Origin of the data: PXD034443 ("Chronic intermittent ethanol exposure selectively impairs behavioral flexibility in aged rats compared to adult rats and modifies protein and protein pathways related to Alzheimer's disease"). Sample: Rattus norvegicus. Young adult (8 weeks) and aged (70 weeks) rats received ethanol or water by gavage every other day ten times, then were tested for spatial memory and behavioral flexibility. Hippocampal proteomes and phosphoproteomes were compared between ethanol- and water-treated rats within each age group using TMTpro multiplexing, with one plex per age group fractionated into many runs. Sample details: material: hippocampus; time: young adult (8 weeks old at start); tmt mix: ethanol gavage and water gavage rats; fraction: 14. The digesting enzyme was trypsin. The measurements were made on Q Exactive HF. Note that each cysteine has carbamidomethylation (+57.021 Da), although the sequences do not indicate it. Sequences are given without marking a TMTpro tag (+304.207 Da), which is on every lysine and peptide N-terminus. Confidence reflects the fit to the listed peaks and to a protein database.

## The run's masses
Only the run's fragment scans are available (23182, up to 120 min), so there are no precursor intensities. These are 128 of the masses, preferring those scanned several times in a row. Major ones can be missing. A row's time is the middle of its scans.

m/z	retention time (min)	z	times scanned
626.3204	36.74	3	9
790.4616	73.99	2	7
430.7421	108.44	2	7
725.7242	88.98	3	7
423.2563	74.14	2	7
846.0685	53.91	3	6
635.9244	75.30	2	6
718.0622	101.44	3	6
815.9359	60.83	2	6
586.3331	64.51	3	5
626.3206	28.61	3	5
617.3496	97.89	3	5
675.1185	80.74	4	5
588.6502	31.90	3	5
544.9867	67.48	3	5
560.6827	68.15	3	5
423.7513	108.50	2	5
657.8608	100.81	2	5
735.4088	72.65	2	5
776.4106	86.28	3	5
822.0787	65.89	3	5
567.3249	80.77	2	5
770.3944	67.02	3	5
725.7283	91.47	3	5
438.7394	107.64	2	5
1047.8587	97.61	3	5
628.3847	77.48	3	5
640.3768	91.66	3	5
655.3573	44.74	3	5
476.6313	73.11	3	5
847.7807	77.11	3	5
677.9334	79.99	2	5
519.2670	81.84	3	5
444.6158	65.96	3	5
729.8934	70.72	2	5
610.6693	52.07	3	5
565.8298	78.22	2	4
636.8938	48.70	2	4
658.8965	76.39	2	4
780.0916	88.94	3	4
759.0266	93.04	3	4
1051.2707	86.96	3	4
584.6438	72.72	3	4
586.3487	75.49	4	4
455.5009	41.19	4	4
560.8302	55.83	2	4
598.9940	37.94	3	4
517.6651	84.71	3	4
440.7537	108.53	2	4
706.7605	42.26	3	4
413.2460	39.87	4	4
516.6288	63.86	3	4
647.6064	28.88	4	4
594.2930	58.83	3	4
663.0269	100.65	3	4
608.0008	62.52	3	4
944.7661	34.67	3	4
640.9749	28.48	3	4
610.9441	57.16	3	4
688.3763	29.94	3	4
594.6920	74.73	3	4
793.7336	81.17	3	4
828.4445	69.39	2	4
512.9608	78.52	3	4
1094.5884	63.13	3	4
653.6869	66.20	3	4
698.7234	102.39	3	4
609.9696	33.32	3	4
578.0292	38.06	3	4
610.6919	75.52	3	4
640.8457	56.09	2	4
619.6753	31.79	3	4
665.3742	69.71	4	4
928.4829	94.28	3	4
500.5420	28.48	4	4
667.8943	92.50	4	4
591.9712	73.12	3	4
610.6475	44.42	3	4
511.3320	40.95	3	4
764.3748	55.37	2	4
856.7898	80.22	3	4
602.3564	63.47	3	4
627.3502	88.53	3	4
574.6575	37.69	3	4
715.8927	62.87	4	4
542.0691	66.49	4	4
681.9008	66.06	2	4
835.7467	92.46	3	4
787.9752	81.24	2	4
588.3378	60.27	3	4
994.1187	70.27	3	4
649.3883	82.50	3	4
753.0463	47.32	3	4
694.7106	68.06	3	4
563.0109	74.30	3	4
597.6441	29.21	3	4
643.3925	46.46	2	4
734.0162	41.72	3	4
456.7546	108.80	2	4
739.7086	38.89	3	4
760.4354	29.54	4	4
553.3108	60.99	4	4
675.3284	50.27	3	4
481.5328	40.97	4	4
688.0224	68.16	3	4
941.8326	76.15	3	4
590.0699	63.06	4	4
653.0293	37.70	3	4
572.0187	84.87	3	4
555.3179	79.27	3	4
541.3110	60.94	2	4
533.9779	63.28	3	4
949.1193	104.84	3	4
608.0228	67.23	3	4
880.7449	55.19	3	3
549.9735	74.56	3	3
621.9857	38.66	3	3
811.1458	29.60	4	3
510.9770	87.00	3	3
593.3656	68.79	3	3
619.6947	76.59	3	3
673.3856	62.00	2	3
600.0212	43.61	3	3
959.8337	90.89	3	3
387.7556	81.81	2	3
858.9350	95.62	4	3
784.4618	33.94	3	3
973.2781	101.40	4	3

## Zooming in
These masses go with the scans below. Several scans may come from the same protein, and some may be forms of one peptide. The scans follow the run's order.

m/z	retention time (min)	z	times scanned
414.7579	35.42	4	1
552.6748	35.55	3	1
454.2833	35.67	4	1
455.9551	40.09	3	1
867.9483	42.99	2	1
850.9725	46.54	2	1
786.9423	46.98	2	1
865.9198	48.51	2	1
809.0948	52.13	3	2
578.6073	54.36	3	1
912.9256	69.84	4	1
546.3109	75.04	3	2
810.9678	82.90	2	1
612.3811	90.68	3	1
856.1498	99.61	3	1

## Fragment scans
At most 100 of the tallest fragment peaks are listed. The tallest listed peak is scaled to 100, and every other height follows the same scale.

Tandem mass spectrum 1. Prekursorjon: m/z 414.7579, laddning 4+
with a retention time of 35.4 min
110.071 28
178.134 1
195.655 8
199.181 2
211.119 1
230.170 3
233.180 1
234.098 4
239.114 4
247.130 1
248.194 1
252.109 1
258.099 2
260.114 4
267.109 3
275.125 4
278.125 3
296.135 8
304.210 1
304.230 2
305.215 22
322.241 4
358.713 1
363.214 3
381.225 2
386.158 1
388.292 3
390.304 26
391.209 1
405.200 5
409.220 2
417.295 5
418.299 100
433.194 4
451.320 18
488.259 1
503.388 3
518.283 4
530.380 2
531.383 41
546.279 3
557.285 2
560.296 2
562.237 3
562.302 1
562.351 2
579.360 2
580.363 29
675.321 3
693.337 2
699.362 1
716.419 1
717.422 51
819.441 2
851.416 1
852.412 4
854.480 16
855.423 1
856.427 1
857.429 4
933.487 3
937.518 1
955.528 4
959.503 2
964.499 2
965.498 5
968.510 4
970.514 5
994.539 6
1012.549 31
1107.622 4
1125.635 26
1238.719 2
Peptide: IILGTHHEK
Assignment confidence: very strong
Ions assigned:
immonium H 110.071
TH-CO internal 211.119
TH internal 239.114
HH-CO internal 247.130
HE internal 267.109
HH internal 275.125
GTH-H2O internal 278.125
GTH internal 296.135
cleaved tag 305.215
a1 390.304
LGTH internal 409.220
b1 418.299
GTHH internal 433.194
y1 451.320
a2 503.388
b2 531.383
y2-H2O 562.351
y2 580.363
y3 717.422
y4 854.480
y5-H2O 937.518
y5 955.528
y6-H2O 994.539
y6 1012.549
y7-H2O 1107.622
y7 1125.635
y8 1238.719

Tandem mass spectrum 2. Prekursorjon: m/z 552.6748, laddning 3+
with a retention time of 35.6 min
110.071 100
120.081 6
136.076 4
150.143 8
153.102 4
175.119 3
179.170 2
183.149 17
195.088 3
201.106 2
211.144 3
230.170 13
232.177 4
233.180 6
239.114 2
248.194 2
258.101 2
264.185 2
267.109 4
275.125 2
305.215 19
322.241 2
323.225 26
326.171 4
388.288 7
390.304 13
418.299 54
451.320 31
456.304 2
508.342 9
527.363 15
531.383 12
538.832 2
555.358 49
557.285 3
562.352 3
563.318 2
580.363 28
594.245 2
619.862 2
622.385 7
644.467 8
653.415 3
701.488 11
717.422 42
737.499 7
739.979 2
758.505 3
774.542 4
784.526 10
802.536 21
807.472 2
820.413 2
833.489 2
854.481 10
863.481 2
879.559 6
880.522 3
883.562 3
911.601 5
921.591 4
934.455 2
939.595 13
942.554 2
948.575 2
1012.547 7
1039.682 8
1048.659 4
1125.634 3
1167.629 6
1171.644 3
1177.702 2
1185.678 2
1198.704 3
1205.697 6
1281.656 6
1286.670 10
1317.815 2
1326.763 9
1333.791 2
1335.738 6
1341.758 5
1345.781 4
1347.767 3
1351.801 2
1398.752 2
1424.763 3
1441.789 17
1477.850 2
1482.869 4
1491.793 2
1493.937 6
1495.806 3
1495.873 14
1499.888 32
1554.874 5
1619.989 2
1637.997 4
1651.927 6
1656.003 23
The same neutral mass as scan 1, in a different charge state and at about the same time. Recurring here: that scan's b1, b2, y1, y2, y3, y4, y6 and y7.
Peptide: IILGTHHEK
Assignment confidence: very strong
Ions assigned:
immonium H 110.071
TH internal 239.114
HE internal 267.109
HH internal 275.125
cleaved tag 305.215
a1 390.304
b1 418.299
y1 451.320
b2 531.383
b7(2+) 538.832
y2-H2O 562.352
y7(2+) 563.318
y2 580.363
y8(2+) 619.862
b3 644.467
b4 701.488
y3 717.422
a5 774.542
b5-H2O 784.526
b5 802.536
y4 854.481
a6 911.601
b6-H2O 921.591
b6 939.595
y6 1012.547
y7 1125.634
a8 1177.702
b8 1205.697
precursor 1656.003

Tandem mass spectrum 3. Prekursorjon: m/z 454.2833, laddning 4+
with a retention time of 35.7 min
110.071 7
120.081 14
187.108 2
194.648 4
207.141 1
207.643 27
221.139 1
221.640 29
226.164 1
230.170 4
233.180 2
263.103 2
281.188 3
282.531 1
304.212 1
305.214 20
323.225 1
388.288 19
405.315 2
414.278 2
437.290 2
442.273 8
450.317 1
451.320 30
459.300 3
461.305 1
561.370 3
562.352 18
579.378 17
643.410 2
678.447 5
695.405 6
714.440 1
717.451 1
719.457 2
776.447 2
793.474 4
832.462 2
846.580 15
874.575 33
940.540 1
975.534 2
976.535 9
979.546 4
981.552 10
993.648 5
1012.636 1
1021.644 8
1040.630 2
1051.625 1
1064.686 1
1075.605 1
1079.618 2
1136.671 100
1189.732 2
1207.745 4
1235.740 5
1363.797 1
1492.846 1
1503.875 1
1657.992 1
Peptide: HKFDVQK
Assignment confidence: very strong
Ions assigned:
immonium H 110.071
immonium F 120.081
b1(2+) 221.640
y1(2+) 226.164
FD internal 263.103
cleaved tag 305.214
a1 414.278
b1 442.273
y1 451.320
y2-H2O 561.370
y2-NH3 562.352
y2 579.378
y3 678.447
KFD internal 695.405
y4-NH3 776.447
y4 793.474
a2 846.580
b2 874.575
y5 940.540
a3 993.648
b3 1021.644
b4 1136.671
a5 1207.745
b5 1235.740
b6 1363.797

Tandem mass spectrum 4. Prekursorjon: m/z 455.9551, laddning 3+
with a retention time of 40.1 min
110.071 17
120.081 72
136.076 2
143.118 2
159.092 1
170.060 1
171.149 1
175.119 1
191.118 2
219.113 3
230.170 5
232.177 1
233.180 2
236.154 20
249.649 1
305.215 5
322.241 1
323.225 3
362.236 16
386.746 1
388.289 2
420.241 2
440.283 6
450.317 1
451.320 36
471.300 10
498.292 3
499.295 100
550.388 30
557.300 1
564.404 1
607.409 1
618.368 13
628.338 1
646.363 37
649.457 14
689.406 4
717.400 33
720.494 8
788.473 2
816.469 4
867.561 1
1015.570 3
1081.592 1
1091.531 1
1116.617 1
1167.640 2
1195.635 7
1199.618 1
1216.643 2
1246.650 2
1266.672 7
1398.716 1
Peptide: GHFAVVK
Assignment confidence: very strong
Ions assigned:
immonium H 110.071
immonium F 120.081
FA-CO internal 191.118
FA internal 219.113
cleaved tag 305.215
b1 362.236
y1 451.320
a2 471.300
b2 499.295
y2 550.388
a3 618.368
b3 646.363
y3 649.457
a4 689.406
b4 717.400
y4 720.494
a5 788.473
b5 816.469
y5 867.561

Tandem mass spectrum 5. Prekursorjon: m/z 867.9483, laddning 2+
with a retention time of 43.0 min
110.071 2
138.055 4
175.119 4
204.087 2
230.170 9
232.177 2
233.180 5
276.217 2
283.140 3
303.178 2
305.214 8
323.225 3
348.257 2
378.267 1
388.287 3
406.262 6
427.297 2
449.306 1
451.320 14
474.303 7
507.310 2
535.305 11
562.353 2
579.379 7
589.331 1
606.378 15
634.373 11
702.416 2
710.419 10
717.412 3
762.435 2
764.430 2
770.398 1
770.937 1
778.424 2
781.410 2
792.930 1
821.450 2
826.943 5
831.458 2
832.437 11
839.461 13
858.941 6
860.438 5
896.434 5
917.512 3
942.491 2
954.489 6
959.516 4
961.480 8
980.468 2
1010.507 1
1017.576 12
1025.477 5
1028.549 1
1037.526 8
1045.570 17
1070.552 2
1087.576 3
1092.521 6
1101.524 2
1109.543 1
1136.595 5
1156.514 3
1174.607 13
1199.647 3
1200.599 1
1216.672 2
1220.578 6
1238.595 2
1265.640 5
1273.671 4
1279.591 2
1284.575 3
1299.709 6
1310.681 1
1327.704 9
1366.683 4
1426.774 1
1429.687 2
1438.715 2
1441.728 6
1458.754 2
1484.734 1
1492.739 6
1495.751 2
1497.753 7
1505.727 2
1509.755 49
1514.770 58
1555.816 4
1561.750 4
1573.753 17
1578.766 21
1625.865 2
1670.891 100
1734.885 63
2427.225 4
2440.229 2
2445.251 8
Peptide: TEVM(ox)DEMQK
Assignment confidence: very strong
Ions assigned:
cleaved tag 305.214
a1 378.267
b1 406.262
y1 451.320
a2 507.310
b2 535.305
y2-NH3 562.353
y2 579.379
a3 606.378
b3 634.373
y3 710.419
b4-CH4SO 717.412
b4 781.410
y4-H2O 821.450
b5-CH4SO 832.437
y4 839.461
precursor-H2O(2+) 858.941
b5 896.434
y5 954.489
b6-CH4SO 961.480
b6 1025.477
y6-CH4SO 1037.526
b7-CH4SO 1092.521
y6 1101.524
y7-CH4SO 1136.595
b7 1156.514
y7 1200.599
b8-CH4SO 1220.578
y8-CH4SO 1265.640
b8 1284.575
precursor 1734.885

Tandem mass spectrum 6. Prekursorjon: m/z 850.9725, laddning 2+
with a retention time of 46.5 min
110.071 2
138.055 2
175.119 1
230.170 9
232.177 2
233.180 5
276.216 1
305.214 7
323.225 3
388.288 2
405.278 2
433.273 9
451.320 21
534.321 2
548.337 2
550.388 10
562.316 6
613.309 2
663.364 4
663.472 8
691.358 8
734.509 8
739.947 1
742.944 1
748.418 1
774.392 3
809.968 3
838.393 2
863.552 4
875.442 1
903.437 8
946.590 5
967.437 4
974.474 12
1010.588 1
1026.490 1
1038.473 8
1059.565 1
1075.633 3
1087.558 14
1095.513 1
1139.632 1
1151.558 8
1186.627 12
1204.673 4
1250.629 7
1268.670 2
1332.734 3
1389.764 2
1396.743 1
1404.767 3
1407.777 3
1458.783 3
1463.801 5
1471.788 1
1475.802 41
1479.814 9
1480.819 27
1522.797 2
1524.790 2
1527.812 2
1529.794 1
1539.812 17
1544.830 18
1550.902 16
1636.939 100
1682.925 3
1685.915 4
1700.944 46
Peptide: QEEM(ox)EALVK
Assignment confidence: very strong
Ions assigned:
cleaved tag 305.214
a1 405.278
b1 433.273
y1 451.320
a2 534.321
y2 550.388
b2 562.316
a3 663.364
y3 663.472
b3 691.358
y4 734.509
b4-CH4SO 774.392
b4 838.393
y5 863.552
b5-CH4SO 903.437
y6-CH4SO 946.590
b5 967.437
b6-CH4SO 974.474
y6 1010.588
b6 1038.473
y7-CH4SO 1075.633
b7-CH4SO 1087.558
y7 1139.632
b7 1151.558
b8-CH4SO 1186.627
y8-CH4SO 1204.673
b8 1250.629
y8 1268.670
precursor 1700.944

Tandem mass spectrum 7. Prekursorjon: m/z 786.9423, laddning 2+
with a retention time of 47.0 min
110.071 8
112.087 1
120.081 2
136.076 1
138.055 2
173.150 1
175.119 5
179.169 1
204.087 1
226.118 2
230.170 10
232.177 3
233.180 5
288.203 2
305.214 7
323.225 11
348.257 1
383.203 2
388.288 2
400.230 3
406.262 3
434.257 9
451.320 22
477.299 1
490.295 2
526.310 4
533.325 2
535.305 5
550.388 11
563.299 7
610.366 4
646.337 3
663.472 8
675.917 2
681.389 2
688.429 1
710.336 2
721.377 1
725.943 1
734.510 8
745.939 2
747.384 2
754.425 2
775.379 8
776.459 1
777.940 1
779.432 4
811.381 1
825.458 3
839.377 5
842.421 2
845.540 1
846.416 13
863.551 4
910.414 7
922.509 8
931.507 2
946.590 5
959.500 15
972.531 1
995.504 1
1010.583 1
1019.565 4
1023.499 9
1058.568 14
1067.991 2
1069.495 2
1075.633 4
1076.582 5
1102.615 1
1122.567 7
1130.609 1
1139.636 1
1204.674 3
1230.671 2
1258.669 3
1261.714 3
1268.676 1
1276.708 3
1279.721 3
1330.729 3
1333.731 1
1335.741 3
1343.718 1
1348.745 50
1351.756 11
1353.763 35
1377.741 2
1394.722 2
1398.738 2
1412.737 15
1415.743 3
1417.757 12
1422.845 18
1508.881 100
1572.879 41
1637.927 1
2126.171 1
Against scan 6, this peptide measures about 128.06 Da lighter. The peaks in common include scan 6's y1, y2, y3, y4, y5, y6 and y7. Moved by the same mass: scan 6's b2 to 434.257 (b1 here), b3 to 563.299 (b2 here), b4 to 710.336 (b3 here), b5 to 839.377 (b4 here), b6 to 910.414 (b5 here).
Peptide: EEM(ox)EALVK
Assignment confidence: very strong
Ions assigned:
cleaved tag 305.214
a1 406.262
b1 434.257
y1 451.320
a2 535.305
y2 550.388
b2 563.299
b3-CH4SO 646.337
y3 663.472
b3 710.336
y4 734.510
b4-CH4SO 775.379
precursor-H2O(2+) 777.940
a4 811.381
b4 839.377
y5-H2O 845.540
b5-CH4SO 846.416
y5 863.551
b5 910.414
y6-CH4SO 946.590
b6-CH4SO 959.500
a6 995.504
y6 1010.583
b6 1023.499
b7-CH4SO 1058.568
y7-CH4SO 1075.633
b7 1122.567
y7 1139.636
precursor 1572.879

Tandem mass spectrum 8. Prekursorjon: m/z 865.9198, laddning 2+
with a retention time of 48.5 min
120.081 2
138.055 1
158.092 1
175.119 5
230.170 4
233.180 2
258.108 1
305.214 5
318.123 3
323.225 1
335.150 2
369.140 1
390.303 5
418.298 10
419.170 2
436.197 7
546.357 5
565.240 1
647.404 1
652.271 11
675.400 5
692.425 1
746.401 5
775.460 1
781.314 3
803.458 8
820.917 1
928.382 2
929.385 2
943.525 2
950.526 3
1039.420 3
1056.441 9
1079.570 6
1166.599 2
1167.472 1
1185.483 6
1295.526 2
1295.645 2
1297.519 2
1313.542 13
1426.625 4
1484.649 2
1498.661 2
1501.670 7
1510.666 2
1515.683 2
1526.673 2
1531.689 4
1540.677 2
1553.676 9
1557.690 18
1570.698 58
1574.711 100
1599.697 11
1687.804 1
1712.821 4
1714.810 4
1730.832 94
Peptide: LQEQFESETCR
Assignment confidence: very strong
Ions assigned:
immonium F 120.081
y1-NH3 158.092
y1 175.119
cleaved tag 305.214
y2-NH3 318.123
y2 335.150
a1 390.303
b1 418.298
y3-NH3 419.170
y3 436.197
b2 546.357
y4 565.240
a3 647.404
y5 652.271
b3 675.400
a4 775.460
y6 781.314
b4 803.458
y7 928.382
y7 M+1 929.385
b5 950.526
y8-NH3 1039.420
y8 1056.441
b6 1079.570
b7 1166.599
y9-H2O 1167.472
y9 1185.483
y10-H2O 1295.526
b8 1295.645
y10 1313.542
precursor 1730.832

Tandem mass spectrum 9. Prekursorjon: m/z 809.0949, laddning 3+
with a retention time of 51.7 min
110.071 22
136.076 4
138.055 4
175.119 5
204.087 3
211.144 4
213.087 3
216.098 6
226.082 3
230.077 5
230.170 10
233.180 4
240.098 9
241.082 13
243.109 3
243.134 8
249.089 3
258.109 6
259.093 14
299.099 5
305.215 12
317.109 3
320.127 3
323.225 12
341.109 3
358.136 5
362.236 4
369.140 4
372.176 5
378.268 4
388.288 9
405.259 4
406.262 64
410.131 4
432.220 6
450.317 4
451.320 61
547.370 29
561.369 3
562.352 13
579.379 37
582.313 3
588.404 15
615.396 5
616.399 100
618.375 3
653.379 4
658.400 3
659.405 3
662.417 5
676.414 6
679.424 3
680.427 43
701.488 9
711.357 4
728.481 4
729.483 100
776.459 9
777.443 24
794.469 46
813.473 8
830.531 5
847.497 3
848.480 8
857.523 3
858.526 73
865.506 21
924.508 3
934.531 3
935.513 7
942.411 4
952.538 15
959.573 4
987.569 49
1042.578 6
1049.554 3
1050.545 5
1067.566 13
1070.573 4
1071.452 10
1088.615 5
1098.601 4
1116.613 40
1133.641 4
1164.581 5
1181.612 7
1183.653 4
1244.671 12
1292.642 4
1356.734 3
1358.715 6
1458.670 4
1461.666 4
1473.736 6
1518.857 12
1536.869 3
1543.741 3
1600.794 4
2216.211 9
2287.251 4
Peptide: TPIIEEEQNN(deam)SANTQK
Assignment confidence: very strong
Ions assigned:
PI internal 211.144
NT internal 216.098
NN(deam) internal 230.077
EQ-H2O internal 240.098
EE-H2O internal 241.082
QN internal 243.109
IE internal 243.134
EQ internal 258.109
EE internal 259.093
NN(deam)S-H2O internal 299.099
cleaved tag 305.215
NN(deam)S internal 317.109
QNN(deam) internal 358.136
IEE internal 372.176
a1 378.268
b1 406.262
y1 451.320
y2-H2O 561.369
y2-NH3 562.352
y2 579.379
PIIEE internal 582.313
a3 588.404
b3 616.399
y3-H2O 662.417
y3 680.427
a4 701.488
PIIEEE internal 711.357
b4 729.483
y4-H2O 776.459
y4-NH3 777.443
y4 794.469
a5 830.531
y5-H2O 847.497
y5-NH3 848.480
b5 858.526
y5 865.506
y6-H2O 934.531
y6-NH3 935.513
y6 952.538
a6 959.573
b6 987.569
y7-H2O 1049.554
y7-NH3 1050.545
y7 1067.566
a7 1088.615
b7-H2O 1098.601
b7 1116.613
y8-NH3 1164.581
y8 1181.612
b8 1244.671
y9-NH3 1292.642
b9 1358.715
b10 1473.736
b11-NH3 1543.741

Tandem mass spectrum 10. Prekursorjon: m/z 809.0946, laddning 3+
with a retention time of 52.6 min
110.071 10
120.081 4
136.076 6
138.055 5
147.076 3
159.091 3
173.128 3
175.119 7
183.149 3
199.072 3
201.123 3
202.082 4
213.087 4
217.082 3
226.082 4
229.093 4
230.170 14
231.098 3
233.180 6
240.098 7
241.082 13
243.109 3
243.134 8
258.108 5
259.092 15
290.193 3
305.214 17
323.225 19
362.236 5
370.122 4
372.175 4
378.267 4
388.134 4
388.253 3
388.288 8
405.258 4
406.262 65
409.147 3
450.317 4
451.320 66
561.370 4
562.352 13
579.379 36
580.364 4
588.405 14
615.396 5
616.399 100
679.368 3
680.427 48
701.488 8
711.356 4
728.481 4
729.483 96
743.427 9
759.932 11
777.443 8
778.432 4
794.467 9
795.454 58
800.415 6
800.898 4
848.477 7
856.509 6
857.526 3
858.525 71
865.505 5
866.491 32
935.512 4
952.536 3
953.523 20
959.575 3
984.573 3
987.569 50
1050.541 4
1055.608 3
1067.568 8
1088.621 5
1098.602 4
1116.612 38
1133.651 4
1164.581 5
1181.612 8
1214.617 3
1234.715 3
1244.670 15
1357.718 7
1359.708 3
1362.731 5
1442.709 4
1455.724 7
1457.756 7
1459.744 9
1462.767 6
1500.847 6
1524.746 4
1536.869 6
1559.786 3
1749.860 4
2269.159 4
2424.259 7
The same precursor as scan 9. A modification may sit on another residue here, which would move the fragments between the two sites. Shared peaks include that scan's b6, b7, b8, y1, y2, y3, y7 and y8.
Peptide: TPIIEEEQNNSAN(deam)TQK
Assignment confidence: very strong
Ions assigned:
N(deam)T-H2O internal 199.072
NS internal 202.082
N(deam)T internal 217.082
NN internal 229.093
EE-CO internal 231.098
EQ-H2O internal 240.098
EE-H2O internal 241.082
QN internal 243.109
IE internal 243.134
EQ internal 258.108
EE internal 259.092
y2(2+) 290.193
cleaved tag 305.214
EEE-H2O internal 370.122
IEE internal 372.175
a1 378.267
EEE internal 388.134
b1 406.262
y1 451.320
y2-H2O 561.370
y2-NH3 562.352
y2 579.379
a3 588.405
b3 616.399
y3 680.427
a4 701.488
PIIEEE internal 711.356
b4 729.483
y4-H2O 777.443
y4-NH3 778.432
y4 795.454
y5-H2O 848.477
b5 858.525
y5 866.491
y6-H2O 935.512
y6 953.523
a6 959.575
b6 987.569
y7-NH3 1050.541
y7 1067.568
a7 1088.621
b7-H2O 1098.602
b7 1116.612
y8-NH3 1164.581
y8 1181.612
b8 1244.670
b10-NH3 1455.724
b11 1559.786

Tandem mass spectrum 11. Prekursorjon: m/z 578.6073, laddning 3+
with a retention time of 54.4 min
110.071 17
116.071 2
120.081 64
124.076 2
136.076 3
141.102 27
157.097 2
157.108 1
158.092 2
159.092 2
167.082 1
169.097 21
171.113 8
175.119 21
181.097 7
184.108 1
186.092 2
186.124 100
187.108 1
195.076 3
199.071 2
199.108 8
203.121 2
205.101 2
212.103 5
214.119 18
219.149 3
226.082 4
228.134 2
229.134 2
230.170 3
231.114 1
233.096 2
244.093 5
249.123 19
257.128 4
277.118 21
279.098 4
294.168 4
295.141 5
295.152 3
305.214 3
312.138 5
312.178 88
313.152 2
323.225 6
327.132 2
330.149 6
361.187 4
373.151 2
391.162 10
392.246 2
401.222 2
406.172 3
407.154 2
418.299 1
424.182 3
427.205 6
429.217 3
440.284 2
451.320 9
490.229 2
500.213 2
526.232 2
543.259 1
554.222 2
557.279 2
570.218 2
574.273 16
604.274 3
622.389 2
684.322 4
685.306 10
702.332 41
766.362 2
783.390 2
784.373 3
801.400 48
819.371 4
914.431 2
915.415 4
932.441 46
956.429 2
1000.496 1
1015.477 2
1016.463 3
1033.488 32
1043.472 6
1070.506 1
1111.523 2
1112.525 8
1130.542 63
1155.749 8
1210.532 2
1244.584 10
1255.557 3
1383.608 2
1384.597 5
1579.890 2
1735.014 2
Peptide: no peptide assigned

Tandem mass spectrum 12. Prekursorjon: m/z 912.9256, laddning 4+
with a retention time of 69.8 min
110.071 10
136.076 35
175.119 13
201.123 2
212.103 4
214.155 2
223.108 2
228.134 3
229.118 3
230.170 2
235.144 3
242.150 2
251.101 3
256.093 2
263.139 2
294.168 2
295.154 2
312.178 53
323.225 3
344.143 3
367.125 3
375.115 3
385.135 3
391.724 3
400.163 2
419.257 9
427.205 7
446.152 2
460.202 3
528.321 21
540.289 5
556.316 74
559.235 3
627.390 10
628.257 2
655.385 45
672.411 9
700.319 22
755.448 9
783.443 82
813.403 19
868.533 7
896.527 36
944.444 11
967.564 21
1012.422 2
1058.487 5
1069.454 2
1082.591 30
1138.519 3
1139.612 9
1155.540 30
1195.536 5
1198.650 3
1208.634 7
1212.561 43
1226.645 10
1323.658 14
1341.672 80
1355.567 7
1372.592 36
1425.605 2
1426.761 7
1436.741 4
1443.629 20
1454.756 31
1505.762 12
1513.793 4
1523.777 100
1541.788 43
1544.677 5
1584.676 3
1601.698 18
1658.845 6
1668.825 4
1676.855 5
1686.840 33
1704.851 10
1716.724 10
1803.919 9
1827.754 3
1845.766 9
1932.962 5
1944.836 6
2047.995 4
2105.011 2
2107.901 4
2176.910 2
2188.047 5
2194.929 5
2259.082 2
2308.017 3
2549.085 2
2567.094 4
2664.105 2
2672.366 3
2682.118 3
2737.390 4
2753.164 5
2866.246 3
Peptide: GGHVQLADGSDLSYVEDGTACGPNMLCLDHR
Assignment confidence: very strong
Ions assigned:
immonium H 110.071
immonium Y 136.076
y1 175.119
LS internal 201.123
PN internal 212.103
QL-CO internal 214.155
SY-CO internal 223.108
VQ internal 228.134
DL internal 229.118
YV-CO internal 235.144
QL internal 242.150
SY internal 251.101
YV internal 263.139
y2-H2O 294.168
y2-NH3 295.154
y2 312.178
VED internal 344.143
DGSD internal 375.115
GPNM internal 400.163
b2 419.257
y3 427.205
a3 528.321
y4 540.289
b3 556.316
a4 627.390
b4 655.385
y5 700.319
a5 755.448
b5 783.443
y6 813.403
a6 868.533
b6 896.527
y7 944.444
b7 967.564
y8 1058.487
b8 1082.591
y9-NH3 1138.519
b9 1139.612
y9 1155.540
y10-NH3 1195.536
a10 1198.650
b10-H2O 1208.634
y10 1212.561
b10 1226.645
b11-H2O 1323.658
b11 1341.672
y11-NH3 1355.567
y11 1372.592
y12-H2O 1425.605
a12 1426.761
b12-H2O 1436.741
y12 1443.629
b12 1454.756
a13 1513.793
b13-H2O 1523.777
b13 1541.788
y13 1544.677
y14-NH3 1584.676
y14 1601.698
a14 1676.855
b14-H2O 1686.840
b14 1704.851
y15 1716.724
b15 1803.919
y16-H2O 1827.754
y16 1845.766
b16 1932.962
y17 1944.836
b17 2047.995
b18 2105.011
y18 2107.901
y19-H2O 2176.910
b19-H2O 2188.047
y19 2194.929
b20-H2O 2259.082
y20 2308.017
y23-H2O 2549.085
y23 2567.094
y24-H2O 2664.105
y24 2682.118
y25 2753.164
y26 2866.246

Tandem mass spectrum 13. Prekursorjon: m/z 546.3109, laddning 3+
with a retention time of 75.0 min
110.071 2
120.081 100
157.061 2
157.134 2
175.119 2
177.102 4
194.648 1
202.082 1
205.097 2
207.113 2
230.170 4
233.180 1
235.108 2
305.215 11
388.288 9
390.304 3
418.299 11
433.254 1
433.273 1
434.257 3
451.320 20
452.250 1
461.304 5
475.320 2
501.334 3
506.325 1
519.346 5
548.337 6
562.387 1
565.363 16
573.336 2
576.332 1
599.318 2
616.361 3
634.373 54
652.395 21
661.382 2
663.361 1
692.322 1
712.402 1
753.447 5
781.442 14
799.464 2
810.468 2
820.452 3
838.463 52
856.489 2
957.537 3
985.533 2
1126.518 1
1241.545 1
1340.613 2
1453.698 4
Peptide: LTDFGFSNK
Assignment confidence: very strong
Ions assigned:
immonium F 120.081
FG-CO internal 177.102
SN internal 202.082
FG internal 205.097
FS-CO internal 207.113
FS internal 235.108
cleaved tag 305.215
a1 390.304
b1 418.299
y1 451.320
b2-H2O 501.334
b2 519.346
y2-NH3 548.337
y2 565.363
b3-H2O 616.361
b3 634.373
y3 652.395
a4 753.447
b4 781.442
y4 799.464
a5 810.468
b5-H2O 820.452
b5 838.463
y5 856.489
a6 957.537
b6 985.533

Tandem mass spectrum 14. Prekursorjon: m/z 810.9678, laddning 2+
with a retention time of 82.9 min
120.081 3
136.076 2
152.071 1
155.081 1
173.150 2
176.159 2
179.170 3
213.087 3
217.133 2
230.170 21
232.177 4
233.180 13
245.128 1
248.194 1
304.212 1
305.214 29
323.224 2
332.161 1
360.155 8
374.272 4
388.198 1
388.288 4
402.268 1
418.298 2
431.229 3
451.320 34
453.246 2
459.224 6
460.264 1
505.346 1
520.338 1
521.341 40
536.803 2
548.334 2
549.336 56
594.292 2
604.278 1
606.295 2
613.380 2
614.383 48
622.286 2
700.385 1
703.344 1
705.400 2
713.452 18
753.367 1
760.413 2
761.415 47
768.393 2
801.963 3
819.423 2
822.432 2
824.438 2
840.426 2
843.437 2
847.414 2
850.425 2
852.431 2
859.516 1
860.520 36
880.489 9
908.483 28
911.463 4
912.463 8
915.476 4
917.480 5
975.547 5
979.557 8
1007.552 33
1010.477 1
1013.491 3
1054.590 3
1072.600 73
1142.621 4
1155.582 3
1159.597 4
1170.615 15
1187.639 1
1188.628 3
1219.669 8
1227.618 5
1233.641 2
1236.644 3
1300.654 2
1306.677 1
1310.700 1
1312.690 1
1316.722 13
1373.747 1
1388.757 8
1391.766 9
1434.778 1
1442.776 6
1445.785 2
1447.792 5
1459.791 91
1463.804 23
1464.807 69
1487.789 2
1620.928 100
Peptide: PFPDFVYK
Assignment confidence: very strong
Ions assigned:
immonium F 120.081
immonium Y 136.076
PD internal 213.087
FP-CO internal 217.133
FP internal 245.128
cleaved tag 305.214
FPD internal 360.155
a1 374.272
b1 402.268
y1 451.320
PDFV internal 459.224
a2 521.341
y6(2+) 536.803
b2 549.336
y2 614.383
PDFVY internal 622.286
y3 713.452
b4 761.415
precursor-H2O(2+) 801.963
y4 860.520
a5 880.489
b5 908.483
y5 975.547
a6 979.557
b6 1007.552
y6-H2O 1054.590
y6 1072.600
a7 1142.621
b7 1170.615
y7 1219.669
precursor 1620.928

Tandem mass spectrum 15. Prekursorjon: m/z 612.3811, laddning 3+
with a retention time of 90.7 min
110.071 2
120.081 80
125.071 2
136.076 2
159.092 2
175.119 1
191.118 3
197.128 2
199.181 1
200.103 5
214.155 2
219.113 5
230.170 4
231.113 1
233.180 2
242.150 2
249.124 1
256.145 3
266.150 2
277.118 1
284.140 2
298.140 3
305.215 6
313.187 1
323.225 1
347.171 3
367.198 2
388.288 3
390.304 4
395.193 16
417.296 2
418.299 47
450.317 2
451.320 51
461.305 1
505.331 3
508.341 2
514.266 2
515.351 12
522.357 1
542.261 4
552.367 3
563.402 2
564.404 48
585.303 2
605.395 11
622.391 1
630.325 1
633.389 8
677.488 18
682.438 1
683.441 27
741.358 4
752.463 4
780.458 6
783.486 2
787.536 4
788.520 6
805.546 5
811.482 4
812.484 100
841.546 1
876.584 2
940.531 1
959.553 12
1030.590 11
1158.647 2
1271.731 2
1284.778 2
Peptide: LPPAEFAQLIK
Assignment confidence: very strong
Ions assigned:
immonium F 120.081
FA-CO internal 191.118
AQ internal 200.103
QL-CO internal 214.155
FA internal 219.113
QL internal 242.150
EF-CO internal 249.124
PPA internal 266.150
EF internal 277.118
PAE internal 298.140
cleaved tag 305.215
AQL internal 313.187
FAQ internal 347.171
a1 390.304
PPAE internal 395.193
b1 418.299
y1 451.320
b2 515.351
PPAEF internal 542.261
y2 564.404
y3 677.488
b4 683.441
y4-H2O 787.536
y4-NH3 788.520
y4 805.546
b5 812.484
y5 876.584
b6 959.553
b7 1030.590
b8 1158.647
b9 1271.731

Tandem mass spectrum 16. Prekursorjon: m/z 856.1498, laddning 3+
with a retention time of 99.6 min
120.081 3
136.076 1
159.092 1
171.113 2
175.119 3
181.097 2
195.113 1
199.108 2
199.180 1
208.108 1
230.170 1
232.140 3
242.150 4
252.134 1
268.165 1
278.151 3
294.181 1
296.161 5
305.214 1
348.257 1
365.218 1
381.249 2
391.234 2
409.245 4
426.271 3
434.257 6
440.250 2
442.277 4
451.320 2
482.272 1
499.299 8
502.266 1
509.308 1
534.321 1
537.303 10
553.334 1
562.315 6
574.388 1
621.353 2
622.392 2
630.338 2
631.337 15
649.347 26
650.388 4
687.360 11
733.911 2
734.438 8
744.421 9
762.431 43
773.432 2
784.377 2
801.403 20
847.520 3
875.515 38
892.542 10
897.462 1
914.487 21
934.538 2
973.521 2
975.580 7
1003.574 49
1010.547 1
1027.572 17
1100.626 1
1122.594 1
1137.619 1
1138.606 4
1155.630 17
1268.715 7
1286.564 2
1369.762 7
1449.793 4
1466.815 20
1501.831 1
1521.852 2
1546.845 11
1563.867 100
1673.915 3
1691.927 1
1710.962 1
Peptide: EQSLLQPPTLQLLNGMGPLGR
Assignment confidence: very strong
Ions assigned:
LG internal 171.113
y1 175.119
PT-H2O internal 181.097
PP internal 195.113
PT internal 199.108
y2 232.140
LQ internal 242.150
GPL internal 268.165
PPT-H2O internal 278.151
PPT internal 296.161
cleaved tag 305.214
PPTL internal 409.245
b1 434.257
PTLQ internal 440.250
y4 442.277
y5-NH3 482.272
y5 499.299
a2 534.321
PPTLQ internal 537.303
PTLQL internal 553.334
b2 562.315
a3 621.353
y6 630.338
b3-H2O 631.337
b3 649.347
PPTLQL internal 650.388
y7 687.360
y14(2+) 733.911
a4 734.438
b4-H2O 744.421
b4 762.431
y15-H2O(2+) 773.432
y8-NH3 784.377
y8 801.403
a5 847.520
b5 875.515
y9-NH3 897.462
y9 914.487
a6 975.580
b6 1003.574
y10-NH3 1010.547
y10 1027.572
b7 1100.626
y11-NH3 1138.606
y11 1155.630
y12 1268.715
y13 1369.762
y14-NH3 1449.793
y14 1466.815
b11-H2O 1521.852
y15-NH3 1546.845
y15 1563.867
y16-H2O 1673.915
y16 1691.927

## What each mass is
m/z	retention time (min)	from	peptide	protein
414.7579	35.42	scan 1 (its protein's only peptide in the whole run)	IILGTHHEK	Hip1r (rests on one peptide)
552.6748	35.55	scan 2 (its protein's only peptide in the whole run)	IILGTHHEK	Hip1r (rests on one peptide)
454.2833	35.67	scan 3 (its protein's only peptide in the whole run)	HKFDVQK	Hbs1l (rests on one peptide)
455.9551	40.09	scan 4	GHFAVVK	Snrk
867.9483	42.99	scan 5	TEVM(ox)DEMQK	Sik3
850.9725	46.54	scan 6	QEEM(ox)EALVK	Dpysl2
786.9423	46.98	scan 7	EEM(ox)EALVK	Dpysl2
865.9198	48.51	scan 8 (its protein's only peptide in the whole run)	LQEQFESETCR	Palm3 (rests on one peptide)
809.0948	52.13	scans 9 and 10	TPIIEEEQNN(deam)SANTQK	Oxr1
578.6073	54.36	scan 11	unknown	-
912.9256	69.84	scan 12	GGHVQLADGSDLSYVEDGTACGPNMLCLDHR	Adam11
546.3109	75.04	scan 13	LTDFGFSNK	Snrk
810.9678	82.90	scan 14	PFPDFVYK	Dpysl2
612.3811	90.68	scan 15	LPPAEFAQLIK	Sik3
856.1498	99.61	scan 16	EQSLLQPPTLQLLNGMGPLGR	Sik3

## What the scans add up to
- Scans 4 and 13: 2 peptides of SNF-related serine/threonine-protein kinase (Snrk, Q63553). These scans cover residues 25-31 and 156-164 of its 746 residues.
- Scans 5, 15 and 16: 3 peptides of Serine/threonine-protein kinase SIK3 (Sik3, M0RD40). These scans cover residues 477-485, 528-548 and 1034-1044 of its 1369 residues.
- Scans 6, 7 and 14: 3 peptides of Dihydropyrimidinase-related protein 2 (Dpysl2, P47942). These scans cover residues 149-157 and 473-480 of its 572 residues.